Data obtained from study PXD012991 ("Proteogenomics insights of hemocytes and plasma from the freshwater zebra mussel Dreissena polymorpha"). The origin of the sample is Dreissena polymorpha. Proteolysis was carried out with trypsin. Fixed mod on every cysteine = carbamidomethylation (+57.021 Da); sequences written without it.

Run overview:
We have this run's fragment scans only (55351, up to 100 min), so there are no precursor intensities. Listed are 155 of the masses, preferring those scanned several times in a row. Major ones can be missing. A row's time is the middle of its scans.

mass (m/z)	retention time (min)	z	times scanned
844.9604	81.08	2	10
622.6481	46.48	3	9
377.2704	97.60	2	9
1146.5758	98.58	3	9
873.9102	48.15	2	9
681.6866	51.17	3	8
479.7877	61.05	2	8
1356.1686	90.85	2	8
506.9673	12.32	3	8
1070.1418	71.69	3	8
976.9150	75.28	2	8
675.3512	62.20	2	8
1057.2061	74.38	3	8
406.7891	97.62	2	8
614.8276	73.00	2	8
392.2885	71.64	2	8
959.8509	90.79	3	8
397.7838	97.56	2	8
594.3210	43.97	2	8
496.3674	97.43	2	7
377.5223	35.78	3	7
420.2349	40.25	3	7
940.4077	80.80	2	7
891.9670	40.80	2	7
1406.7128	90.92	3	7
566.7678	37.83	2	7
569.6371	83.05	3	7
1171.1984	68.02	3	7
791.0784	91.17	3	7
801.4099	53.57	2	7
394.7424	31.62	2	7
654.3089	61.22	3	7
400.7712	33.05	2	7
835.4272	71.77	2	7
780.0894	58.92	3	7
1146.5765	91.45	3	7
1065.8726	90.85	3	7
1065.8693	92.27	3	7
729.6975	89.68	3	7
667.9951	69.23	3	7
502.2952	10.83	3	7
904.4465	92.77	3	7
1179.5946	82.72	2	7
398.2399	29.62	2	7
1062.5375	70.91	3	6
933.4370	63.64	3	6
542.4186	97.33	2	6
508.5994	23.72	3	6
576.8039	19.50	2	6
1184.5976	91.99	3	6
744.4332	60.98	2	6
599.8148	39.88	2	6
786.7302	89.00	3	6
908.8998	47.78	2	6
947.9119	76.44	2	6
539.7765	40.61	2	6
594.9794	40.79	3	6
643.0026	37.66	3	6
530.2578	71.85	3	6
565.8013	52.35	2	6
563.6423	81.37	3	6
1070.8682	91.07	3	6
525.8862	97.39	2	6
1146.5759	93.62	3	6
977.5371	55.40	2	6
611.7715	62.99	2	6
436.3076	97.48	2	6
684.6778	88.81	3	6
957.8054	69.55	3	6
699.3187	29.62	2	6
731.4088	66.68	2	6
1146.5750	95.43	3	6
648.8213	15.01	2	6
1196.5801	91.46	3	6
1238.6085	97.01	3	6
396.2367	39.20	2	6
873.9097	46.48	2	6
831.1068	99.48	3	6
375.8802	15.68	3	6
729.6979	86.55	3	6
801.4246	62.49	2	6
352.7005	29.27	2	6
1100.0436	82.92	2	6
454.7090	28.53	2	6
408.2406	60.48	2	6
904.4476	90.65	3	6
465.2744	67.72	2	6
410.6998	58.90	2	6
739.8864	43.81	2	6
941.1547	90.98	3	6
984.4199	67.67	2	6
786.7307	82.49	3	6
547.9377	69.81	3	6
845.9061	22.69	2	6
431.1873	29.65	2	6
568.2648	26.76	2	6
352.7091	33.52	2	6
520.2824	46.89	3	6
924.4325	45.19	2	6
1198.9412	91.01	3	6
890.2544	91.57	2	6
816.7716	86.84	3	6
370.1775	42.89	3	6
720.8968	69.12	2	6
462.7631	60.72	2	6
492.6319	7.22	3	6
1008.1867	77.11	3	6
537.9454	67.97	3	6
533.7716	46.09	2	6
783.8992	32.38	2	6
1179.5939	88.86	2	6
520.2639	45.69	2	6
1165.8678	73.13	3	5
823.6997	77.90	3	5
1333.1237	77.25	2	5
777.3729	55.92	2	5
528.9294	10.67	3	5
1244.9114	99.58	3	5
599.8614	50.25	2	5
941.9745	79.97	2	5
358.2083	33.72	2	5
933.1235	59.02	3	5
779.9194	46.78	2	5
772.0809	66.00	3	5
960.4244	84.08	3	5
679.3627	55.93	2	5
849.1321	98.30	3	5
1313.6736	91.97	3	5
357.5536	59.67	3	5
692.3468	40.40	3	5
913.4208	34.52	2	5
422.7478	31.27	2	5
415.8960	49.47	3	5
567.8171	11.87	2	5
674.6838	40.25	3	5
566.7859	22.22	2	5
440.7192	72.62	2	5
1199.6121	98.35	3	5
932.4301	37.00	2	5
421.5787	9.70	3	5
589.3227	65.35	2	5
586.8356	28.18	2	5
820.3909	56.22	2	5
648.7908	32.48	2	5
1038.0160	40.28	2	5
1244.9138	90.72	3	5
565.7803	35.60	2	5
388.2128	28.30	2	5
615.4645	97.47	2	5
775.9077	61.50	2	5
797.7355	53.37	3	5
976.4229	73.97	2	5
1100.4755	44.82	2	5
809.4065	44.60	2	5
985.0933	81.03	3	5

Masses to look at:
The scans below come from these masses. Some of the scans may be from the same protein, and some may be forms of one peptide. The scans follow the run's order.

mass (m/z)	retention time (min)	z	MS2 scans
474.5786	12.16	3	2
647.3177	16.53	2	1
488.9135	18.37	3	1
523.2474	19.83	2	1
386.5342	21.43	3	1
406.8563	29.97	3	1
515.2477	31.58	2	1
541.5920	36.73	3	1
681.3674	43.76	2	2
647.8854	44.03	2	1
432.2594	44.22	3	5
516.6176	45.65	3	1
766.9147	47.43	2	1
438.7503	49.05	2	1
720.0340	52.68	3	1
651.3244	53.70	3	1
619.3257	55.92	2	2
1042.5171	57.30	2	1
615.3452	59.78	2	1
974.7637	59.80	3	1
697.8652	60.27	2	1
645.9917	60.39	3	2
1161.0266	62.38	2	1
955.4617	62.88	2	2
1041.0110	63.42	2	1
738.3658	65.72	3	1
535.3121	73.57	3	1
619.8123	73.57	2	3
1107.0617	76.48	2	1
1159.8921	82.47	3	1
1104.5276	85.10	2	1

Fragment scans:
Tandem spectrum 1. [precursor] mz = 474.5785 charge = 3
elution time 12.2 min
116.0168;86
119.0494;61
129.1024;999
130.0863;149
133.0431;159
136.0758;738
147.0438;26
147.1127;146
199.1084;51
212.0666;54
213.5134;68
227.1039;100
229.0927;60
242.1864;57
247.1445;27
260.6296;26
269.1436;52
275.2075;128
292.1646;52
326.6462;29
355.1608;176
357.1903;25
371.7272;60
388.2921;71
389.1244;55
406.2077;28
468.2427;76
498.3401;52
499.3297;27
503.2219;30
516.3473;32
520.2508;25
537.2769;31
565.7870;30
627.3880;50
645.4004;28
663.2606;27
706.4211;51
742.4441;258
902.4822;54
Plausible peptides:
* YKNNCPEQLKK - 99%
From: MD-2-related lipid-recognition domain-containing protein (DPMN_188865, A0A9D4DSZ5)
Annotated peaks: 129.1024 is y1-H2O+ | 130.0863 is y1-NH3+ | 133.0431 is Imm-C(cam) | 136.0758 is Imm-Y | 147.1127 is y1+ | 199.1084 is int. PE-CO | 227.1039 is int. PE | 229.0927 is int. NN | 242.1864 is int. LK | 260.6296 is b4++ | 275.2075 is y2+ | 292.1646 is b2+ | 355.1608 is int. PEQ | 357.1903 is int. KNN | 371.7272 is y6++ | 388.2921 is y3+ | 389.1244 is int. NNC | 406.2077 is b3+ | 468.2427 is int. PEQL | 498.3401 is y4-H2O+ | 499.3297 is y4-NH3+ | 503.2219 is b4-NH3+ | 516.3473 is y4+ | 520.2508 is b4+ | 565.7870 is y9++ | 627.3880 is y5-H2O+ | 663.2606 is b5-NH3+ | 742.4441 is y6+ | 902.4822 is y7+

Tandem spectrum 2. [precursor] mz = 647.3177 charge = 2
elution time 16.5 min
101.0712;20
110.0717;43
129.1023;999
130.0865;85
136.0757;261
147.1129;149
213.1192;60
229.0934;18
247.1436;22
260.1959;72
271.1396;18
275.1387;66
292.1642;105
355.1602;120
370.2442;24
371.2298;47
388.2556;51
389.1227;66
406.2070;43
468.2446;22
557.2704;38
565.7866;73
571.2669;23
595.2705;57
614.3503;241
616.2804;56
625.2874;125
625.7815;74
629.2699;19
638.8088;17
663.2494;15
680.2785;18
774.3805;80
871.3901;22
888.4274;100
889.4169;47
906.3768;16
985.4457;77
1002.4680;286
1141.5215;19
Against scan 1, the neutral mass is about 128.09 Da lighter. The peaks in common include scan 1's b2+, b3+ and y1+. Shifted by that mass: that scan's y3+ to 260.1959 (y2+ here), y4+ to 388.2556 (y3+ here), y6+ to 614.3503 (y5+ here), y7+ to 774.3805 (y6+ here).
Plausible peptides:
* YKNNCPEQLK - 99%
From: MD-2-related lipid-recognition domain-containing protein (DPMN_188865, A0A9D4DSZ5)
Annotated peaks: 101.0712 is Imm-Q | 129.1023 is y1-H2O+ | 130.0865 is y1-NH3+ | 136.0757 is Imm-Y | 147.1129 is y1+ | 229.0934 is int. NN | 260.1959 is y2+ | 275.1387 is b2-NH3+ | 292.1642 is b2+ | 355.1602 is int. PEQ | 370.2442 is y3-H2O+ | 371.2298 is y3-NH3+ | 388.2556 is y3+ | 389.1227 is int. NNC | 406.2070 is b3+ | 468.2446 is int. PEQL | 557.2704 is y9-NH3++ | 565.7866 is y9++ | 614.3503 is y5+ | 638.8088 is prec-NH3++ | 663.2494 is b5-NH3+ | 680.2785 is b5+ | 774.3805 is y6+ | 871.3901 is y7-NH3+ | 888.4274 is y7+ | 906.3768 is b7+ | 985.4457 is y8-NH3+ | 1002.4680 is y8+

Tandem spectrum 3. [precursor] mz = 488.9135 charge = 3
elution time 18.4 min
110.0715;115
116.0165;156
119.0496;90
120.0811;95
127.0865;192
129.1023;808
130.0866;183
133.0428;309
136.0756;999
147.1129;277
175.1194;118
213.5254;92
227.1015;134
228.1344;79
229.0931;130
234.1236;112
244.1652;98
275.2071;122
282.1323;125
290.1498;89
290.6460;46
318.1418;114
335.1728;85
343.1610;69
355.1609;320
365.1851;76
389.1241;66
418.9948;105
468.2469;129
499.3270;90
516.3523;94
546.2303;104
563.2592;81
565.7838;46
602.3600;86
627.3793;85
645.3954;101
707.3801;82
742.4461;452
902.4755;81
Against scan 1, this peptide measures about 43.00 Da heavier. Recurring here: that scan's y1+, y2+, y4+, y6+, y7+ and y9++. Moved by the same mass, divided by the ion's charge: scan 1's b2+ to 335.1728, b4+ to 563.2592, b4++ to 282.1323.
Plausible peptides:
* [Carbamyl]-YKNNCPEQLKK - 65%
* YK[Carbamyl]NNCPEQLKK - 25%
From: MD-2-related lipid-recognition domain-containing protein (DPMN_188865, A0A9D4DSZ5)
Annotated peaks (first sequence): 129.1023 is y1-H2O+ | 130.0866 is y1-NH3+ | 133.0428 is Imm-C(cam) | 136.0756 is Imm-Y | 147.1129 is y1+ | 227.1015 is int. PE | 229.0931 is int. NN | 275.2071 is y2+ | 282.1323 is b4++ | 318.1418 is b2-NH3+ | 335.1728 is b2+ | 355.1609 is int. PEQ | 389.1241 is int. NNC | 468.2469 is int. PEQL | 499.3270 is y4-NH3+ | 516.3523 is y4+ | 546.2303 is b4-NH3+ | 563.2592 is b4+ | 565.7838 is y9++ | 627.3793 is y5-H2O+ | 645.3954 is y5+ | 742.4461 is y6+ | 902.4755 is y7+

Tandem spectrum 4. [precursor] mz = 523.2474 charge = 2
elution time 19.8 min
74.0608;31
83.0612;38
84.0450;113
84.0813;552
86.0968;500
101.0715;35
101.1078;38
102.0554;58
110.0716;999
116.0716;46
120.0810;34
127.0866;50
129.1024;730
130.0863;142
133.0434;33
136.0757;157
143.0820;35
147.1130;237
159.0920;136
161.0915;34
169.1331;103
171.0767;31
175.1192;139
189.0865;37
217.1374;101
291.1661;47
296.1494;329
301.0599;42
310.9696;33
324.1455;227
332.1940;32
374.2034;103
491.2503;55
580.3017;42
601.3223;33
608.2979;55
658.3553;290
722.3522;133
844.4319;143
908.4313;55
Plausible peptides:
* HWGGGIM[Oxidation]GSK - 99%
From: 60S ribosomal protein L7a (DPMN_156138, A0A9D4J7A4)
Annotated peaks: 84.0813 is Imm-K-NH3 | 86.0968 is Imm-L/I | 101.1078 is Imm-K | 110.0716 is Imm-H | 129.1024 is y1-H2O+ | 130.0863 is y1-NH3+ | 147.1130 is y1+ | 159.0920 is Imm-W | 291.1661 is y3+ | 296.1494 is a2+ | 324.1455 is b2+ | 374.2034 is y4-CH4SO+ | 491.2503 is prec-CH4SO++ | 580.3017 is a6+ | 608.2979 is b6+ | 658.3553 is y8-CH4SO+ | 722.3522 is y8+ | 844.4319 is y9-CH4SO+ | 908.4313 is y9+

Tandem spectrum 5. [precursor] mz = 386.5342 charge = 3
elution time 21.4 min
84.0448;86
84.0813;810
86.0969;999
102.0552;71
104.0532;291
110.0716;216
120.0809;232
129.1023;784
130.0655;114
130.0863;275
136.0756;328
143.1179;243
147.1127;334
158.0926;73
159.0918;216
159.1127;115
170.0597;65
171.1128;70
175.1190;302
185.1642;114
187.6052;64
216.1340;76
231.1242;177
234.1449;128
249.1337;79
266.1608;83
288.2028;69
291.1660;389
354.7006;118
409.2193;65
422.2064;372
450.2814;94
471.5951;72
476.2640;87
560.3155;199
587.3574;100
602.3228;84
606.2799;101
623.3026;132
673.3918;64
Plausible peptides:
* KHWGGGIMGSK - 99%
From: 60S ribosomal protein L7a (DPMN_156138, A0A9D4J7A4)
Annotated peaks: 84.0813 is Imm-K-NH3 | 86.0969 is Imm-L/I | 104.0532 is Imm-M | 110.0716 is Imm-H | 129.1023 is y1-H2O+ | 130.0863 is y1-NH3+ | 143.1179 is int. GI-CO | 147.1127 is y1+ | 159.0918 is Imm-W | 171.1128 is int. GI | 216.1340 is y2-H2O+ | 234.1449 is y2+ | 249.1337 is b2-NH3+ | 266.1608 is b2+ | 291.1660 is y3+ | 422.2064 is y4+ | 606.2799 is b6-NH3+ | 623.3026 is b6+

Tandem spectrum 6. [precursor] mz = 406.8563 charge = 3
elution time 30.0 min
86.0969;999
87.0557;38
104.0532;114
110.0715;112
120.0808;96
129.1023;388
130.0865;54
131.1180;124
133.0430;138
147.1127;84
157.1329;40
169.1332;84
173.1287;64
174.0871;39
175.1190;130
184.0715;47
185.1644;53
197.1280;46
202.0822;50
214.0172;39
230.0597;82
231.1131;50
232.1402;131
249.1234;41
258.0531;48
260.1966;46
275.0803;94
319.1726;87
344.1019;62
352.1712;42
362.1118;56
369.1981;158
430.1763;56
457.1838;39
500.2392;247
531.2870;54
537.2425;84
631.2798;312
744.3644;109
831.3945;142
Plausible peptides:
* ICNSLMMHGR - 99%
From: Small ribosomal subunit protein uS7 domain-containing protein (DPMN_147819, A0A9D4F8X7)
Annotated peaks: 86.0969 is Imm-L/I | 87.0557 is Imm-N | 104.0532 is Imm-M | 110.0715 is Imm-H | 133.0430 is Imm-C(cam) | 174.0871 is int. NS-CO | 175.1190 is y1+ | 184.0715 is int. NS-H2O | 202.0822 is int. NS | 232.1402 is y2+ | 275.0803 is int. CN | 344.1019 is int. CNS-H2O | 352.1712 is y3-NH3+ | 362.1118 is int. CNS | 369.1981 is y3+ | 457.1838 is b4-H2O+ | 500.2392 is y4+ | 631.2798 is y5+ | 744.3644 is y6+ | 831.3945 is y7+

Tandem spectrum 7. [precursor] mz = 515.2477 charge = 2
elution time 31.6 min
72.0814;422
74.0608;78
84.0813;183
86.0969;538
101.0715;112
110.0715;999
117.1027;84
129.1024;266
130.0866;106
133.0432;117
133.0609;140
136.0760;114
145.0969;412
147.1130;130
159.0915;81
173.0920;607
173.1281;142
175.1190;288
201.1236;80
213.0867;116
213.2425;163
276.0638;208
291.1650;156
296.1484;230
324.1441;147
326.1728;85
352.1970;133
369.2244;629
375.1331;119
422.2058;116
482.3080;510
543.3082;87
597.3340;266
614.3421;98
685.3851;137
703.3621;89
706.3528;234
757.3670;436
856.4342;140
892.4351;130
Against scan 4, this peptide measures about 16.00 Da lighter. Shared peaks include scan 4's b2+, y1+ and y3+. Shifted by that mass: that scan's y8+ to 706.3528, y9+ to 892.4351.
Plausible peptides:
* HWGGGIMGSK - 90%
From: 60S ribosomal protein L7a (DPMN_156138, A0A9D4J7A4)
Annotated peaks: 84.0813 is Imm-K-NH3 | 86.0969 is Imm-L/I | 110.0715 is Imm-H | 129.1024 is y1-H2O+ | 130.0866 is y1-NH3+ | 147.1130 is y1+ | 159.0915 is Imm-W | 291.1650 is y3+ | 296.1484 is a2+ | 324.1441 is b2+ | 422.2058 is y4+ | 706.3528 is y8+ | 892.4351 is y9+
Apparently also in the isolation window: TAVCDIPPR/2 at m/z 514.76, with 173.0920 is b2+ | 175.1190 is y1+ | 369.2244 is y3+ | 482.3080 is y4+ | 597.3340 is y5+ | 757.3670 is y6+ | 856.4342 is y7+

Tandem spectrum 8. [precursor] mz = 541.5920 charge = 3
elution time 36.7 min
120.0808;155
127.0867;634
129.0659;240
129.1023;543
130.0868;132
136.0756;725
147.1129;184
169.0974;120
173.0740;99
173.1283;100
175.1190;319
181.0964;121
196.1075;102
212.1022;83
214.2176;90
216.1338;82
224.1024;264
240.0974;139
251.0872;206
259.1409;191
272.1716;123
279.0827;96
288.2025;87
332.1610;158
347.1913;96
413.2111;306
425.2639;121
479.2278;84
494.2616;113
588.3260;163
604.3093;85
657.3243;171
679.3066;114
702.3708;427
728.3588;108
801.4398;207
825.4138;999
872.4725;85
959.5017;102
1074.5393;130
Plausible peptides:
* EQYQDSAVNYHLR - 99%
From: NADH dehydrogenase [ubiquinone] 1 beta subcomplex subunit 10 (DPMN_024035, A0A9D4RBX6)
Annotated peaks: 136.0756 is Imm-Y | 175.1190 is y1+ | 240.0974 is b2-H2O+ | 288.2025 is y2+ | 425.2639 is y3+ | 588.3260 is y4+ | 702.3708 is y5+ | 801.4398 is y6+ | 872.4725 is y7+ | 959.5017 is y8+ | 1074.5393 is y9+

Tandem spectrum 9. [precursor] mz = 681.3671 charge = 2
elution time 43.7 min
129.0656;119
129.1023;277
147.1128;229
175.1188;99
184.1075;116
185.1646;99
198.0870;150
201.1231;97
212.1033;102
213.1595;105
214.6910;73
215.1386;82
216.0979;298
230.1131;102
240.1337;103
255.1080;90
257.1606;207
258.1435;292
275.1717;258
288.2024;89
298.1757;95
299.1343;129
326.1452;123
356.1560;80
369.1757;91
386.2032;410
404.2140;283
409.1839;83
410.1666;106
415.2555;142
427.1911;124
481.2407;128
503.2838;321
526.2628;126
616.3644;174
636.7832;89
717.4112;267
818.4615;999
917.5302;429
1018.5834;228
Plausible peptides:
* AGTNTVTTLVEQK - 99%
From: 60S ribosomal protein L7a (DPMN_156138, A0A9D4J7A4)
Annotated peaks: 129.0656 is b2+ | 129.1023 is y1-H2O+ | 147.1128 is y1+ | 185.1646 is int. LV-CO | 198.0870 is int. TN-H2O | 201.1231 is int. TV | 212.1033 is b3-H2O+ | 213.1595 is int. LV | 215.1386 is int. TL | 216.0979 is int. TN | 230.1131 is b3+ | 257.1606 is y2-H2O+ | 258.1435 is y2-NH3+ | 275.1717 is y2+ | 326.1452 is b4-H2O+ | 386.2032 is y3-H2O+ | 404.2140 is y3+ | 415.2555 is int. VTTL | 427.1911 is b5-H2O+ | 503.2838 is y4+ | 526.2628 is b6-H2O+ | 616.3644 is y5+ | 717.4112 is y6+ | 818.4615 is y7+ | 917.5302 is y8+ | 1018.5834 is y9+

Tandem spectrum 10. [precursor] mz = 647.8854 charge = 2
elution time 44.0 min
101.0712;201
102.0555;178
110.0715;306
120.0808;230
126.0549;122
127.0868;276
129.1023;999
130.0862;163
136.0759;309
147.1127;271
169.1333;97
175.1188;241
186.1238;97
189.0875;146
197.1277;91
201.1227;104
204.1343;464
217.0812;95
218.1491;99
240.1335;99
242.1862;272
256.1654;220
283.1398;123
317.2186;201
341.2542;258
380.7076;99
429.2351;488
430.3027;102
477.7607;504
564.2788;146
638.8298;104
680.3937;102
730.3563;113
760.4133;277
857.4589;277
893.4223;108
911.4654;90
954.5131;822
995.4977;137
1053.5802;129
Plausible peptides:
* LKVPPPVNQFR - 99%
From: 60S ribosomal protein L7a (DPMN_156138, A0A9D4J7A4)
Annotated peaks: 101.0712 is Imm-Q | 120.0808 is Imm-F | 169.1333 is int. VP-CO | 175.1188 is y1+ | 197.1277 is int. VP | 242.1862 is b2+ | 341.2542 is b3+ | 380.7076 is y6++ | 429.2351 is y7++ | 477.7607 is y8++ | 760.4133 is y6+ | 857.4589 is y7+ | 954.5131 is y8+ | 1053.5802 is y9+

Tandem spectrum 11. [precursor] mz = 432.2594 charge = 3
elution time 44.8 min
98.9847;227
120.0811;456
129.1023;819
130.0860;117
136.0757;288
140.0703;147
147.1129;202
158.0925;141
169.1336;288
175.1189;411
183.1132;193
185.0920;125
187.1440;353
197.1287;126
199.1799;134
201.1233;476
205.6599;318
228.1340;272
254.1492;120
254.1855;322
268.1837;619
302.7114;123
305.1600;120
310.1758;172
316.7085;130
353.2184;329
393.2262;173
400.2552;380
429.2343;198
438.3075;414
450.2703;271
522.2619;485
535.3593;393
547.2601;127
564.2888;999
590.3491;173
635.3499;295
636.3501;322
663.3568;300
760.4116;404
The same neutral mass as scan 10, in a different charge state. The peaks in common include scan 10's y1+, y6+ and y7++.
Plausible peptides:
* LKVPPPVNQFR - 98%
From: 60S ribosomal protein L7a (DPMN_156138, A0A9D4J7A4)
Annotated peaks: 120.0811 is Imm-F | 158.0925 is y1-NH3+ | 175.1189 is y1+ | 268.1837 is b5++ | 305.1600 is y2-NH3+ | 316.7085 is b6++ | 429.2343 is y7++ | 438.3075 is b4+ | 535.3593 is b5+ | 547.2601 is y4-NH3+ | 564.2888 is y4+ | 663.3568 is y5+ | 760.4116 is y6+

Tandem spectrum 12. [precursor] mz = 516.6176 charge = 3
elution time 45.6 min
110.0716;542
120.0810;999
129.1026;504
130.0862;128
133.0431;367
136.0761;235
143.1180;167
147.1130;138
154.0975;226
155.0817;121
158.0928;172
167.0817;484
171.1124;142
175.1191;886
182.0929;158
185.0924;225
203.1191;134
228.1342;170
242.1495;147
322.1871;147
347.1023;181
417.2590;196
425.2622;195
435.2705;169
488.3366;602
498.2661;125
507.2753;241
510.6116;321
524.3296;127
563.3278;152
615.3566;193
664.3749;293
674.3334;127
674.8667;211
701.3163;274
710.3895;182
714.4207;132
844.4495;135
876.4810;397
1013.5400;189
Plausible peptides:
* QALDRQTATQLFR - 90%
From: 60S ribosomal protein L7a (DPMN_156138, A0A9D4J7A4)
Annotated peaks: 120.0810 is Imm-F | 158.0928 is y1-NH3+ | 175.1191 is y1+ | 182.0929 is b2-H2O+ | 322.1871 is y2+ | 417.2590 is y3-H2O+ | 435.2705 is y3+ | 510.6116 is prec-H2O+++ | 563.3278 is y4+ | 664.3749 is y5+ | 674.8667 is y11++ | 710.3895 is y12++

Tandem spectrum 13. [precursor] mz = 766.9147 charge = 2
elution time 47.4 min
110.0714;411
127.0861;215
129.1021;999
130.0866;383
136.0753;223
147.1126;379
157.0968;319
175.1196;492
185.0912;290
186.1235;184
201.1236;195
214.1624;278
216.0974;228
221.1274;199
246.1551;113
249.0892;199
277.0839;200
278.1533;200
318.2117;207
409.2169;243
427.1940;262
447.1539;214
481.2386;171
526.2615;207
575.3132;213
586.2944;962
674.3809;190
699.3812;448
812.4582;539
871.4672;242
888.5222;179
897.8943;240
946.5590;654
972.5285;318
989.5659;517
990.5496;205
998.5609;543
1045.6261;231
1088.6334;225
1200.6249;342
Against scan 9, this peptide measures about 171.10 Da heavier. The peaks in common include scan 9's y1+. Shifted by that mass: that scan's y3+ to 575.3132 (y4+ here), y4+ to 674.3809 (y5+ here), y6+ to 888.5222 (y7+ here), y7+ to 989.5659 (y8+ here), y8+ to 1088.6334 (y9+ here).
Plausible peptides:
* AGTNTVTTLVEQK[Carbamyl]K - 90%
From: 60S ribosomal protein L7a (DPMN_156138, A0A9D4J7A4)
Annotated peaks: 129.1021 is y1-H2O+ | 130.0866 is y1-NH3+ | 147.1126 is y1+ | 318.2117 is y2+ | 427.1940 is b5-H2O+ | 526.2615 is b6-H2O+ | 575.3132 is y4+ | 674.3809 is y5+ | 888.5222 is y7+ | 972.5285 is y8-NH3+ | 989.5659 is y8+ | 1088.6334 is y9+

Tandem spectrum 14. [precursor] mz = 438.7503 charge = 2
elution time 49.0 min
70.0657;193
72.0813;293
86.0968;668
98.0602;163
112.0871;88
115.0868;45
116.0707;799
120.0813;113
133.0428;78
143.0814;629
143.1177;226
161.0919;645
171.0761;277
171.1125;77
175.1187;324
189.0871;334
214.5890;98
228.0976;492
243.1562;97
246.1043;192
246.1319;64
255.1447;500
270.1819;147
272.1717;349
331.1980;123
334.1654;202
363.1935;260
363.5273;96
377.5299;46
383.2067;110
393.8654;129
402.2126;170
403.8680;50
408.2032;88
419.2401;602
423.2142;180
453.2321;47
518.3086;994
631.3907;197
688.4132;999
Plausible peptides:
* TSGLTNKR - 55%
* other - 45%
From: BZIP domain-containing protein (DPMN_041326, A0A9D4HTU2), if the peptide is right
Annotated peaks: 86.0968 is Imm-L/I | 112.0871 is Imm-R-NH3 | 143.1177 is int. GL-CO | 161.0919 is a2+ | 171.0761 is b2-H2O+ | 171.1125 is int. GL | 175.1187 is y1+ | 189.0871 is b2+ | 228.0976 is b3-H2O+ | 246.1043 is b3+ | 518.3086 is y4+ | 631.3907 is y5+ | 688.4132 is y6+

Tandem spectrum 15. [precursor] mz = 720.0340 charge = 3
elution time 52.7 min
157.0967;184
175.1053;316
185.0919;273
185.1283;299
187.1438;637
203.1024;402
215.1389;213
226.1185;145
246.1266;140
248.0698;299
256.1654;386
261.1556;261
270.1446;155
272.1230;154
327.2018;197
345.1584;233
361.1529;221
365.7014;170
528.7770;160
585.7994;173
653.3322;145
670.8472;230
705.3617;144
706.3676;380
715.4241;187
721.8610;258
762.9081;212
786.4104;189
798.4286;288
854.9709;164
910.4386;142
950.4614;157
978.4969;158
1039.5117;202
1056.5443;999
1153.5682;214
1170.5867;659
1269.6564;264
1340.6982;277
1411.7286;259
Plausible peptides:
* TTSCLALAAVNPEDRNALNK - 99%
From: 60S ribosomal protein L7a (DPMN_156138, A0A9D4J7A4)
Annotated peaks: 175.1053 is a2+ | 185.0919 is b2-H2O+ | 185.1283 is int. LA | 203.1024 is b2+ | 248.0698 is int. SC | 256.1654 is int. ALA | 261.1556 is y2+ | 272.1230 is b3-H2O+ | 327.2018 is int. ALAA | 345.1584 is int. CLA | 361.1529 is int. SCL | 528.7770 is y9++ | 585.7994 is y10++ | 670.8472 is y12++ | 706.3676 is y13++ | 715.4241 is y6+ | 762.9081 is y14++ | 798.4286 is y15++ | 854.9709 is y16++ | 978.4969 is y18++ | 1039.5117 is y9-NH3+ | 1056.5443 is y9+ | 1153.5682 is y10-NH3+ | 1170.5867 is y10+ | 1269.6564 is y11+ | 1340.6982 is y12+ | 1411.7286 is y13+

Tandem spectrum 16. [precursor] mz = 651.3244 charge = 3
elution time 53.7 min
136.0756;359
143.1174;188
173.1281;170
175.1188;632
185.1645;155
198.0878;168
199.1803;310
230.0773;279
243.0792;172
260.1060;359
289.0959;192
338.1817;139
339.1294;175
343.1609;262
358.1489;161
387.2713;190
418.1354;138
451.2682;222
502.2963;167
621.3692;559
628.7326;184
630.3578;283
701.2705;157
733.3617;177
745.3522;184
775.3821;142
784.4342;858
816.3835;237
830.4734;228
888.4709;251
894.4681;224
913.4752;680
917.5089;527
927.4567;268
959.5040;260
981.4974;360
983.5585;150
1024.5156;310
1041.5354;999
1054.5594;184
Plausible peptides:
* QSASLFEAHSSTLTM[Oxidation]IGR - 60%
* other - 40%
From: Asl1-like glycosyl hydrolase catalytic domain-containing protein (DPMN_048443, A0A9D4DA12), if the peptide is right
Annotated peaks: 175.1188 is y1+ | 198.0878 is b2-H2O+ | 733.3617 is y13++ | 745.3522 is b7-H2O+ | 816.3835 is b8-H2O+ | 830.4734 is y8-CH4SO+ | 894.4681 is y8+ | 917.5089 is y9-CH4SO+ | 981.4974 is y9+ | 1054.5594 is y10-CH4SO+
Apparently also in the isolation window: VCQEYGLLYR/2 at m/z 650.82, with 260.1060 is b2+ | 338.1817 is y2+ | 451.2682 is y3+ | 621.3692 is y5+ | 784.4342 is y6+ | 913.4752 is y7+ | 1041.5354 is y8+

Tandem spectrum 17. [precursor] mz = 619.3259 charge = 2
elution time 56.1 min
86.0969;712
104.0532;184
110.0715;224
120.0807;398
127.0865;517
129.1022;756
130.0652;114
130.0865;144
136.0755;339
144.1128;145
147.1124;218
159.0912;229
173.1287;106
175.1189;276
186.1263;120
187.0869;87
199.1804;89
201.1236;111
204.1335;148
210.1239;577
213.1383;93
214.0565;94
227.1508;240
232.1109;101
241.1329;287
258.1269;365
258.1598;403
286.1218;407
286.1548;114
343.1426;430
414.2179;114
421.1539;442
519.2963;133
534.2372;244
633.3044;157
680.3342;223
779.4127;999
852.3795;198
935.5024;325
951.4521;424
Plausible peptides:
* K[Carbamyl]MGVPYCIVK - 40%
* other - 60%
From: 60S ribosomal protein L7a (DPMN_156138, A0A9D4J7A4), if the peptide is right
Annotated peaks: 86.0969 is Imm-L/I | 104.0532 is Imm-M | 129.1022 is y1-H2O+ | 130.0865 is y1-NH3+ | 136.0755 is Imm-Y | 144.1128 is a1+ | 147.1124 is y1+ | 286.1218 is b2-NH3+ | 343.1426 is b3-NH3+ | 421.1539 is int. PYC | 519.2963 is y4+ | 534.2372 is int. PYCI | 633.3044 is int. PYCIV | 779.4127 is y6+ | 935.5024 is y8+

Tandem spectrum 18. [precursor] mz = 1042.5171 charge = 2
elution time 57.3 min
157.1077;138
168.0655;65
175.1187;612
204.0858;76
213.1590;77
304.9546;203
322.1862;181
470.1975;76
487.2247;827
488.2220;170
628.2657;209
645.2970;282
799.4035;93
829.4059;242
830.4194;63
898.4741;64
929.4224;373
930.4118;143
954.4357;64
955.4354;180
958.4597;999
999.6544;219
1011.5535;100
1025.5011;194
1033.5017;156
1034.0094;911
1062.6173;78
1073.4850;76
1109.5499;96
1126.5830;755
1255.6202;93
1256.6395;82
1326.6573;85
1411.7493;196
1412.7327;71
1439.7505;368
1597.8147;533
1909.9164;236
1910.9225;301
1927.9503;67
Plausible peptides:
* RQSDAQIVIDEALPGSNDR - 90%
From: K Homology domain-containing protein (DPMN_115879, A0A9D4QTD2)
Annotated peaks: 157.1077 is y1-H2O+ | 175.1187 is y1+ | 213.1590 is int. IV | 470.1975 is b4-NH3+ | 487.2247 is b4+ | 628.2657 is y6-NH3+ | 645.2970 is y6+ | 799.4035 is b7+ | 829.4059 is y8+ | 898.4741 is b8+ | 958.4597 is y9+ | 1011.5535 is b9+ | 1033.5017 is prec-H2O++ | 1034.0094 is prec-NH3++ | 1073.4850 is y10+ | 1109.5499 is b10-NH3+ | 1126.5830 is b10+ | 1255.6202 is b11+ | 1326.6573 is b12+ | 1411.7493 is a13+ | 1439.7505 is b13+ | 1597.8147 is y15+ | 1909.9164 is b18+ | 1910.9225 is y18-NH3+ | 1927.9503 is y18+

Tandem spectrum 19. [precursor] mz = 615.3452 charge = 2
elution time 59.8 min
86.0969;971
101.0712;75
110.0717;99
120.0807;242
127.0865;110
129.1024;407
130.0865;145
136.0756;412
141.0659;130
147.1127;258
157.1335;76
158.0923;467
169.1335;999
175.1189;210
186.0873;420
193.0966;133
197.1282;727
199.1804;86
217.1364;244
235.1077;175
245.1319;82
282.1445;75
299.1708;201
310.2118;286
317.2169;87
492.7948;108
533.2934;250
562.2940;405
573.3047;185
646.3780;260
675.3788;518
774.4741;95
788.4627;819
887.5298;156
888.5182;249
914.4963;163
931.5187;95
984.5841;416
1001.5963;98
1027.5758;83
Plausible peptides:
* NALNK[Carbamyl]LTDAVK - 85%
* other - 15%
From: 60S ribosomal protein L7a (DPMN_156138, A0A9D4J7A4)
Annotated peaks: 86.0969 is Imm-L/I | 129.1024 is y1-H2O+ | 130.0865 is y1-NH3+ | 147.1127 is y1+ | 158.0923 is a2+ | 186.0873 is b2+ | 282.1445 is b3-NH3+ | 299.1708 is b3+ | 317.2169 is y3+ | 533.2934 is y5+ | 646.3780 is y6+ | 914.4963 is y8-NH3+ | 931.5187 is y8+ | 1027.5758 is y9-NH3+

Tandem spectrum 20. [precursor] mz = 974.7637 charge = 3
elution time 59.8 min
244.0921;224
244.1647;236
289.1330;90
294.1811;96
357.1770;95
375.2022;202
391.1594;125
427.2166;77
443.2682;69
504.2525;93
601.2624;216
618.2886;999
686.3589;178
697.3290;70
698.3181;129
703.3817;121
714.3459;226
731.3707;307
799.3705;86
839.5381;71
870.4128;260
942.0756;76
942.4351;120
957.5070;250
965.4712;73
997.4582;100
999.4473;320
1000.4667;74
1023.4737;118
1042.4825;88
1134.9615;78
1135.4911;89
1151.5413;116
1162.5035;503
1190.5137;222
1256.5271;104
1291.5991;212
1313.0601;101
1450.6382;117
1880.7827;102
Plausible peptides:
* VPTIDQCDISDEVCKYEATEQHER - 90%
From: NADH dehydrogenase [ubiquinone] 1 beta subcomplex subunit 10 (DPMN_024035, A0A9D4RBX6)
Annotated peaks: 357.1770 is int. IDQ | 427.2166 is int. PTID | 698.3181 is y5+ | 799.3705 is y6+ | 870.4128 is y7+ | 997.4582 is y16++ | 999.4473 is y8+ | 1042.4825 is b9+ | 1134.9615 is y18++ | 1162.5035 is y9+ | 1190.5137 is y19-NH3++ | 1256.5271 is y20++ | 1313.0601 is y21++ | 1450.6382 is y11+ | 1880.7827 is y15+

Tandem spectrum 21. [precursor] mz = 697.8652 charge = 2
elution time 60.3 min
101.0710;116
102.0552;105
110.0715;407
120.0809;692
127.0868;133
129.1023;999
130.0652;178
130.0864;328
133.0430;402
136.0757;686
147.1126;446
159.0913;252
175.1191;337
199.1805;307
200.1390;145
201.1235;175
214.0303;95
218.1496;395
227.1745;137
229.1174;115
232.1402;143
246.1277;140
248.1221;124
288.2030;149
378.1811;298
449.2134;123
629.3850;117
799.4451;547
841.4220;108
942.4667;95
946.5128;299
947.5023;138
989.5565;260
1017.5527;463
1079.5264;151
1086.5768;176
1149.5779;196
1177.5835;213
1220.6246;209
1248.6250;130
Plausible peptides:
* RIWLTEFACAK - 99%
From: Asl1-like glycosyl hydrolase catalytic domain-containing protein (DPMN_048443, A0A9D4DA12)
Annotated peaks: 102.0552 is Imm-E | 120.0809 is Imm-F | 129.1023 is y1-H2O+ | 130.0864 is y1-NH3+ | 133.0430 is Imm-C(cam) | 147.1126 is y1+ | 159.0913 is Imm-W | 200.1390 is y2-H2O+ | 201.1235 is y2-NH3+ | 218.1496 is y2+ | 378.1811 is y3+ | 449.2134 is y4+ | 799.4451 is b6+ | 946.5128 is b7+ | 989.5565 is a8+ | 1017.5527 is b8+ | 1177.5835 is b9+ | 1220.6246 is y10-H2O+ | 1248.6250 is b10+

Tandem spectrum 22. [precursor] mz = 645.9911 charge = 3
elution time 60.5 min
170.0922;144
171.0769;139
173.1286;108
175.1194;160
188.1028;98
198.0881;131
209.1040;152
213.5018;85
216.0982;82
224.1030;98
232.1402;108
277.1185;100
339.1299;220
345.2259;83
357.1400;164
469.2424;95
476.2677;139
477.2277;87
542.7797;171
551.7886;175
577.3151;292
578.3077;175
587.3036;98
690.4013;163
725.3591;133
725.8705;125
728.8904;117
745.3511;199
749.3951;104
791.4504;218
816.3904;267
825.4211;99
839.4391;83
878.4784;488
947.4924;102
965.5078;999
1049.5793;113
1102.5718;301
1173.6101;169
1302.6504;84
Plausible peptides:
* QSASLFEAHSSTLTMIGR - 99%
From: Asl1-like glycosyl hydrolase catalytic domain-containing protein (DPMN_048443, A0A9D4DA12)
Annotated peaks: 175.1194 is y1+ | 188.1028 is a2+ | 198.0881 is b2-H2O+ | 209.1040 is int. AH | 216.0982 is b2+ | 232.1402 is y2+ | 277.1185 is int. FE | 345.2259 is y3+ | 357.1400 is b4-NH3+ | 469.2424 is b5-H2O+ | 476.2677 is y4+ | 477.2277 is b9-H2O++ | 542.7797 is y10-H2O++ | 551.7886 is y10++ | 577.3151 is y5+ | 578.3077 is y11-H2O++ | 587.3036 is y11++ | 690.4013 is y6+ | 725.3591 is y13++ | 745.3511 is b7-H2O+ | 791.4504 is y7+ | 816.3904 is b8-H2O+ | 825.4211 is y15++ | 878.4784 is y8+ | 947.4924 is y9-H2O+ | 965.5078 is y9+ | 1102.5718 is y10+ | 1173.6101 is y11+ | 1302.6504 is y12+

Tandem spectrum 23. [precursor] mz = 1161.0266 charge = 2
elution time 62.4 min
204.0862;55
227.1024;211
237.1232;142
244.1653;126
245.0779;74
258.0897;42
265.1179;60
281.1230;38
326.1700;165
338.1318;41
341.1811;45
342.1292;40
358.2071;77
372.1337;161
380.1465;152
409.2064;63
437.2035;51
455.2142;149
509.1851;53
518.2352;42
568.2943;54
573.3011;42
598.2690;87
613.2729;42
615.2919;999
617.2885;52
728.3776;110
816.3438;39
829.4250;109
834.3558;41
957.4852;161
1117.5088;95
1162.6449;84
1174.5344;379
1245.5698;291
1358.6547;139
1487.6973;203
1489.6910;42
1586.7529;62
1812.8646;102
Plausible peptides:
* TYDEPEVELAGCGATLPCNPK - 99%
From: Lysosomal dipeptide transporter MFSD1 (DPMN_141177, A0A9D4G961)
Annotated peaks: 227.1024 is int. EP | 237.1232 is a2+ | 244.1653 is y2+ | 245.0779 is int. DE | 258.0897 is int. PC | 265.1179 is b2+ | 326.1700 is int. PEV | 341.1811 is y3-NH3+ | 342.1292 is int. DEP | 358.2071 is y3+ | 372.1337 is int. PCN | 380.1465 is b3+ | 455.2142 is int. EPEV | 509.1851 is b4+ | 518.2352 is y4+ | 568.2943 is int. PEVEL | 598.2690 is y5-NH3+ | 615.2919 is y5+ | 728.3776 is y6+ | 816.3438 is b7-H2O+ | 829.4250 is y7+ | 834.3558 is b7+ | 957.4852 is y9+ | 1117.5088 is y10+ | 1174.5344 is y11+ | 1245.5698 is y12+ | 1358.6547 is y13+ | 1487.6973 is y14+ | 1586.7529 is y15+ | 1812.8646 is y17+

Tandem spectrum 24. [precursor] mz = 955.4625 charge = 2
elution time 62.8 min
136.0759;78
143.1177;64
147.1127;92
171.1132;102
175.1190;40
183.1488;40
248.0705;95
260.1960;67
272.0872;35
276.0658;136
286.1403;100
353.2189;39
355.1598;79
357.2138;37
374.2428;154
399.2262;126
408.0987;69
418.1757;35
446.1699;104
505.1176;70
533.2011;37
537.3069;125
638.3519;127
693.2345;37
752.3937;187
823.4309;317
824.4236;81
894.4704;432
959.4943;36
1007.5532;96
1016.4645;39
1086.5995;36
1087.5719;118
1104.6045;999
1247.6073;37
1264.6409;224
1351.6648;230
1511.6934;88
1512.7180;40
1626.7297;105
Plausible peptides:
* IGIDCSCPIAANTYNLK - 99%
From: MD-2-related lipid-recognition domain-containing protein (DPMN_188865, A0A9D4DSZ5)
Annotated peaks: 136.0759 is Imm-Y | 143.1177 is a2+ | 147.1127 is y1+ | 171.1132 is b2+ | 248.0705 is int. CS | 260.1960 is y2+ | 276.0658 is int. DC | 286.1403 is int. GID | 353.2189 is int. PIAA | 357.2138 is y3-NH3+ | 374.2428 is y3+ | 399.2262 is b4+ | 408.0987 is int. CSC | 446.1699 is int. GIDC | 537.3069 is y4+ | 638.3519 is y5+ | 752.3937 is y6+ | 823.4309 is y7+ | 894.4704 is y8+ | 1007.5532 is y9+ | 1016.4645 is b9+ | 1086.5995 is y10-H2O+ | 1087.5719 is y10-NH3+ | 1104.6045 is y10+ | 1247.6073 is y11-NH3+ | 1264.6409 is y11+ | 1351.6648 is y12+ | 1511.6934 is y13+ | 1626.7297 is y14+

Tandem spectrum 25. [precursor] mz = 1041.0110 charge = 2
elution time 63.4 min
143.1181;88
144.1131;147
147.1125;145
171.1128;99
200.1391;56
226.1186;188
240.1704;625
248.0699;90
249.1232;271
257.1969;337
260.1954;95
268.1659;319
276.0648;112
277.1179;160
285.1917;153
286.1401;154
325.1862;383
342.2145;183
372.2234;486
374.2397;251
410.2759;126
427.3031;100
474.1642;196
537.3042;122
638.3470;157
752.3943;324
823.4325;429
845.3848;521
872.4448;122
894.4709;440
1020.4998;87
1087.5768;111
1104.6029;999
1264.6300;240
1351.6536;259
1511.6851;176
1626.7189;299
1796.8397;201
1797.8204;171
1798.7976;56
Against scan 24, this peptide measures about 171.10 Da heavier. Recurring here: that scan's y6+, y7+, y8+, y10+, y11+, y12+, y13+ and y14+. Shifted by that mass: that scan's b2+ to 342.2145 (b3+ here).
Plausible peptides:
* K[Carbamyl]IGIDCSCPIAANTYNLK - 85%
* other - 15%
From: MD-2-related lipid-recognition domain-containing protein (DPMN_188865, A0A9D4DSZ5)
Annotated peaks: 143.1181 is int. IG-CO | 144.1131 is a1+ | 147.1125 is y1+ | 171.1128 is int. IG | 248.0699 is int. CS | 257.1969 is a2+ | 260.1954 is y2+ | 268.1659 is b2-NH3+ | 276.0648 is int. DC | 285.1917 is b2+ | 286.1401 is int. GID | 325.1862 is b3-NH3+ | 342.2145 is b3+ | 374.2397 is y3+ | 537.3042 is y4+ | 638.3470 is y5+ | 752.3943 is y6+ | 823.4325 is y7+ | 845.3848 is b15-H2O++ | 894.4709 is y8+ | 1087.5768 is y10-NH3+ | 1104.6029 is y10+ | 1264.6300 is y11+ | 1351.6536 is y12+ | 1511.6851 is y13+ | 1626.7189 is y14+ | 1796.8397 is y16+

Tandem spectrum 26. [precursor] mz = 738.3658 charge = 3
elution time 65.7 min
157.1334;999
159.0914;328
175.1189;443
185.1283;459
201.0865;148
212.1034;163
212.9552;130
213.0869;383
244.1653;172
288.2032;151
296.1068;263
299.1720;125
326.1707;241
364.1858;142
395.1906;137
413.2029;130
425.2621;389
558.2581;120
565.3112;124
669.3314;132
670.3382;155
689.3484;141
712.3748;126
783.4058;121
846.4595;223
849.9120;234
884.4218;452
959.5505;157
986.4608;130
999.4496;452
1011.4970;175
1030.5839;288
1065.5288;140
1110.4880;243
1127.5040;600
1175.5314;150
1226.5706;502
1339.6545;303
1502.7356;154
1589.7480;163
Plausible peptides:
* AINPDLSYLVQDSQEDHIR - 99%
From: E3 ubiquitin-protein ligase CBL (DPMN_194357, A0A9D3Y5V2)
Annotated peaks: 157.1334 is a2+ | 175.1189 is y1+ | 185.1283 is b2+ | 212.1034 is int. NP | 213.0869 is int. PD | 288.2032 is y2+ | 299.1720 is b3+ | 326.1707 is int. PDL | 364.1858 is int. LSY | 413.2029 is int. PDLS | 425.2621 is y3+ | 669.3314 is y5+ | 670.3382 is y11++ | 689.3484 is int. PDLSYL | 884.4218 is y7+ | 999.4496 is y8+ | 1110.4880 is y9-NH3+ | 1127.5040 is y9+ | 1226.5706 is y10+ | 1339.6545 is y11+ | 1502.7356 is y12+ | 1589.7480 is y13+

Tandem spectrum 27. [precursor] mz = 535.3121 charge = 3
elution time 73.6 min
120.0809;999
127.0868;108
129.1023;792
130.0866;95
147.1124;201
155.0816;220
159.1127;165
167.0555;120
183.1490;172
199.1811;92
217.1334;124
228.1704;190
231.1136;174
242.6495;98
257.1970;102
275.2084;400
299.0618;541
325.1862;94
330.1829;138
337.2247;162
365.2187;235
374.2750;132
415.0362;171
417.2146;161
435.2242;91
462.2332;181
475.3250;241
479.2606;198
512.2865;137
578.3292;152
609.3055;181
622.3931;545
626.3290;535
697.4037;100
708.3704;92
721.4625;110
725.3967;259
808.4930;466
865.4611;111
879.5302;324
Plausible peptides:
* FPGPINVASVFTVKK - 99%
From: MD-2-related lipid-recognition domain-containing protein (DPMN_188865, A0A9D4DSZ5)
Annotated peaks: 120.0809 is Imm-F | 127.0868 is int. PG-CO | 129.1023 is y1-H2O+ | 130.0866 is y1-NH3+ | 147.1124 is y1+ | 155.0816 is int. PG | 217.1334 is a2+ | 228.1704 is int. VK | 257.1970 is y2-H2O+ | 275.2084 is y2+ | 325.1862 is int. PIN | 365.2187 is int. PGPI | 374.2750 is y3+ | 435.2242 is int. SVFT | 475.3250 is y4+ | 479.2606 is int. PGPIN | 512.2865 is b5+ | 578.3292 is int. PGPINV | 609.3055 is b6-NH3+ | 622.3931 is y5+ | 626.3290 is b6+ | 697.4037 is a7+ | 708.3704 is b7-NH3+ | 721.4625 is y6+ | 725.3967 is b7+ | 808.4930 is y7+ | 865.4611 is b9-H2O+ | 879.5302 is y8+

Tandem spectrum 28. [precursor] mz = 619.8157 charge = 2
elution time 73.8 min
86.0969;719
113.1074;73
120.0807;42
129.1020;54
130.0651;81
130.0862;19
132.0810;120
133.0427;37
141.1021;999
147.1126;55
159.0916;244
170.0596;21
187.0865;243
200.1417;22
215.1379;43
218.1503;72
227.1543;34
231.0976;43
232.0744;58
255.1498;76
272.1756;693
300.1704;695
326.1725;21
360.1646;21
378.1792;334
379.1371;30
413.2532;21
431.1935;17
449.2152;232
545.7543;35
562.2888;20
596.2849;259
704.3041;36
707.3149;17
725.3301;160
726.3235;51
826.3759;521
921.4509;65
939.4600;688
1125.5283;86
Compared with scan 21, the neutral mass is about 156.10 Da lighter. The peaks in common include that scan's y1+, y2+, y3+ and y4+.
Plausible peptides:
* IWLTEFACAK - 99%
From: Asl1-like glycosyl hydrolase catalytic domain-containing protein (DPMN_048443, A0A9D4DA12)
Annotated peaks: 86.0969 is Imm-L/I | 120.0807 is Imm-F | 129.1020 is y1-H2O+ | 130.0862 is y1-NH3+ | 133.0427 is Imm-C(cam) | 147.1126 is y1+ | 159.0916 is Imm-W | 215.1379 is int. LT | 218.1503 is y2+ | 231.0976 is int. TE | 232.0744 is int. AC | 272.1756 is a2+ | 300.1704 is b2+ | 378.1792 is y3+ | 413.2532 is b3+ | 449.2152 is y4+ | 596.2849 is y5+ | 707.3149 is y6-H2O+ | 725.3301 is y6+ | 826.3759 is y7+ | 921.4509 is y8-H2O+ | 939.4600 is y8+ | 1125.5283 is y9+

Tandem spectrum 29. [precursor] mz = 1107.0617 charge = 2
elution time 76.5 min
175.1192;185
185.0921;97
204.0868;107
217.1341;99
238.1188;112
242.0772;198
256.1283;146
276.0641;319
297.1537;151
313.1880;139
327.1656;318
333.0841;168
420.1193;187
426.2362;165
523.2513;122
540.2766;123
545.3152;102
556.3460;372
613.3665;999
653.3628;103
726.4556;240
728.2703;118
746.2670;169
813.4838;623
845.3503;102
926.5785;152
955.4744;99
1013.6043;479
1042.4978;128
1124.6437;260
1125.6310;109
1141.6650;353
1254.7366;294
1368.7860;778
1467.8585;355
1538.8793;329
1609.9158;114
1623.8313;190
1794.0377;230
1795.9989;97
Plausible peptides:
* DCGSPSAAVNIQSLSLGPAQLK - 99%
From: MD-2-related lipid-recognition domain-containing protein (DPMN_188865, A0A9D4DSZ5)
Annotated peaks: 185.0921 is int. SP | 238.1188 is int. PSA-H2O | 256.1283 is int. PSA | 276.0641 is b2+ | 297.1537 is int. PAQ | 313.1880 is int. AQL | 327.1656 is int. PSAA | 333.0841 is b3+ | 420.1193 is b4+ | 426.2362 is int. PSAAV | 540.2766 is int. PSAAVN | 556.3460 is y5+ | 613.3665 is y6+ | 726.4556 is y7+ | 728.2703 is b8-H2O+ | 746.2670 is b8+ | 813.4838 is y8+ | 845.3503 is b9+ | 926.5785 is y9+ | 1013.6043 is y10+ | 1124.6437 is y11-NH3+ | 1141.6650 is y11+ | 1254.7366 is y12+ | 1368.7860 is y13+ | 1467.8585 is y14+ | 1538.8793 is y15+ | 1609.9158 is y16+ | 1794.0377 is y18+

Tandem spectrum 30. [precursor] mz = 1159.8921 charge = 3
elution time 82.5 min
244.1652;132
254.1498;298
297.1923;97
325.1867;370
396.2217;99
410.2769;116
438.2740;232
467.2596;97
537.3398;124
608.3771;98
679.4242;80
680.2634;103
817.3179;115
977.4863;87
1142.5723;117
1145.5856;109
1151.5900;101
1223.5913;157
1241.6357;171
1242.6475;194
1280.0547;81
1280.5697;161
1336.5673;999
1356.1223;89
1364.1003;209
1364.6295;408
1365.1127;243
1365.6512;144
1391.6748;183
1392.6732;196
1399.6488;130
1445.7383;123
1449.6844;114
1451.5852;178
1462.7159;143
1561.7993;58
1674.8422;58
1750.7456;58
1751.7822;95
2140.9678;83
Plausible peptides:
* AAPGVALVAPAPALHN[Deamidated]FEWLDPFFQHCQGCR - 75%
* other - 25%
From: Asl1-like glycosyl hydrolase catalytic domain-containing protein (DPMN_048443, A0A9D4DA12), if the peptide is right
Annotated peaks: 254.1498 is int. PGV | 325.1867 is int. APGV | 396.2217 is b5+ | 438.2740 is int. PGVAL | 467.2596 is b6+ | 537.3398 is int. PGVALV | 679.4242 is b8+ | 680.2634 is y5+ | 817.3179 is y6+ | 1280.5697 is y20++ | 1336.5673 is y10+ | 1356.1223 is y22-NH3++ | 1364.6295 is y22++ | 1449.6844 is y24++ | 1451.5852 is y11+ | 1750.7456 is y13+

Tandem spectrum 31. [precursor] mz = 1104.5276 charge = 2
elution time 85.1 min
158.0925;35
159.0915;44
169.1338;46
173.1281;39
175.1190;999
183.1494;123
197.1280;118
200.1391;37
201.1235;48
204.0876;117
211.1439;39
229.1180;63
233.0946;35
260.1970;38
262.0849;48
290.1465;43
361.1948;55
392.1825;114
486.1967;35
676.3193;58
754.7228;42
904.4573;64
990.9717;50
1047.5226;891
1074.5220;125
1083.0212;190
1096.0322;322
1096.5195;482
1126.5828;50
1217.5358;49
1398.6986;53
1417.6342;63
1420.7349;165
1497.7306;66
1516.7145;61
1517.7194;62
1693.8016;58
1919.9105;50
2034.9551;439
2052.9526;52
Plausible peptides: not identified

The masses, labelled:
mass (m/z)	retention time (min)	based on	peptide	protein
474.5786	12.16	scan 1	YKNNCPEQLKK	MD-2-related lipid-recognition domain-containing protein (A0A9D4DSZ5)
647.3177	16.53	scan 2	YKNNCPEQLK	MD-2-related lipid-recognition domain-containing protein (A0A9D4DSZ5)
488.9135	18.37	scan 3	[Carbamyl]-YKNNCPEQLKK (site uncertain)	MD-2-related lipid-recognition domain-containing protein (A0A9D4DSZ5)
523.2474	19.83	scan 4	HWGGGIM[Oxidation]GSK	60S ribosomal protein L7a (A0A9D4J7A4)
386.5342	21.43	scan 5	KHWGGGIMGSK	60S ribosomal protein L7a (A0A9D4J7A4)
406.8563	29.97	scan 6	ICNSLMMHGR	Small ribosomal subunit protein uS7 domain-containing protein (A0A9D4F8X7)
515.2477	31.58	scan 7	HWGGGIMGSK	60S ribosomal protein L7a (A0A9D4J7A4)
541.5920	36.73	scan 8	EQYQDSAVNYHLR	NADH dehydrogenase [ubiquinone] 1 beta subcomplex subunit 10 (A0A9D4RBX6)
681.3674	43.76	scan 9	AGTNTVTTLVEQK	60S ribosomal protein L7a (A0A9D4J7A4)
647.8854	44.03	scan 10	LKVPPPVNQFR	60S ribosomal protein L7a (A0A9D4J7A4)
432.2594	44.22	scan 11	LKVPPPVNQFR	60S ribosomal protein L7a (A0A9D4J7A4)
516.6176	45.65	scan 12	QALDRQTATQLFR	60S ribosomal protein L7a (A0A9D4J7A4)
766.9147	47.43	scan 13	AGTNTVTTLVEQK[Carbamyl]K	60S ribosomal protein L7a (A0A9D4J7A4)
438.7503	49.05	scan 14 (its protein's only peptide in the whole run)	TSGLTNKR (uncertain)	BZIP domain-containing protein (A0A9D4HTU2), if the peptide is right (rests on one peptide)
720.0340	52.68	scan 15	TTSCLALAAVNPEDRNALNK	60S ribosomal protein L7a (A0A9D4J7A4)
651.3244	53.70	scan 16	QSASLFEAHSSTLTM[Oxidation]IGR (uncertain)	Asl1-like glycosyl hydrolase catalytic domain-containing protein (A0A9D4DA12), if the peptide is right
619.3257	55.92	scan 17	K[Carbamyl]MGVPYCIVK (only a guess)	60S ribosomal protein L7a (A0A9D4J7A4), if the peptide is right
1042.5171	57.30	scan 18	RQSDAQIVIDEALPGSNDR	K Homology domain-containing protein (A0A9D4QTD2)
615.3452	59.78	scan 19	NALNK[Carbamyl]LTDAVK	60S ribosomal protein L7a (A0A9D4J7A4)
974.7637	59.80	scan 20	VPTIDQCDISDEVCKYEATEQHER	NADH dehydrogenase [ubiquinone] 1 beta subcomplex subunit 10 (A0A9D4RBX6)
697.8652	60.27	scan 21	RIWLTEFACAK	Asl1-like glycosyl hydrolase catalytic domain-containing protein (A0A9D4DA12)
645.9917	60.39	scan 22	QSASLFEAHSSTLTMIGR	Asl1-like glycosyl hydrolase catalytic domain-containing protein (A0A9D4DA12)
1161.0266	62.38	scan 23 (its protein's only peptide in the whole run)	TYDEPEVELAGCGATLPCNPK	Lysosomal dipeptide transporter MFSD1 (A0A9D4G961) (rests on one peptide)
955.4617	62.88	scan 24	IGIDCSCPIAANTYNLK	MD-2-related lipid-recognition domain-containing protein (A0A9D4DSZ5)
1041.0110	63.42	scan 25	K[Carbamyl]IGIDCSCPIAANTYNLK	MD-2-related lipid-recognition domain-containing protein (A0A9D4DSZ5)
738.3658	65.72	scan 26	AINPDLSYLVQDSQEDHIR	E3 ubiquitin-protein ligase CBL (A0A9D3Y5V2)
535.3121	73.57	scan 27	FPGPINVASVFTVKK	MD-2-related lipid-recognition domain-containing protein (A0A9D4DSZ5)
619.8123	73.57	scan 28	IWLTEFACAK	Asl1-like glycosyl hydrolase catalytic domain-containing protein (A0A9D4DA12)
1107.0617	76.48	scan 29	DCGSPSAAVNIQSLSLGPAQLK	MD-2-related lipid-recognition domain-containing protein (A0A9D4DSZ5)
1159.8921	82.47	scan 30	AAPGVALVAPAPALHN[Deamidated]FEWLDPFFQHCQGCR (uncertain)	Asl1-like glycosyl hydrolase catalytic domain-containing protein (A0A9D4DA12), if the peptide is right
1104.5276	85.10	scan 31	unknown	-

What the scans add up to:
- Scans 1, 2, 3, 24, 25, 27 and 29: 6 peptides of MD-2-related lipid-recognition domain-containing protein (DPMN_188865, A0A9D4DSZ5). These scans cover residues 66-102 and 140-167 of its 206 residues.
- Scans 4, 5, 7, 9, 10, 11, 12, 13, 15 and 19: 8 peptides of 60S ribosomal protein L7a (DPMN_156138, A0A9D4J7A4). These scans cover residues 74-97, 138-151, 198-223 and 235-245 of its 266 residues. Scan 17 may belong here too.
- Scans 8 and 20: 2 peptides of NADH dehydrogenase [ubiquinone] 1 beta subcomplex subunit 10 (DPMN_024035, A0A9D4RBX6). These scans cover residues 55-78 and 114-126 of its 165 residues.
- Scans 21, 22 and 28: 3 peptides of Asl1-like glycosyl hydrolase catalytic domain-containing protein (DPMN_048443, A0A9D4DA12). These scans cover residues 180-190 and 235-252 of its 257 residues. Scans 16 and 30 may belong here too.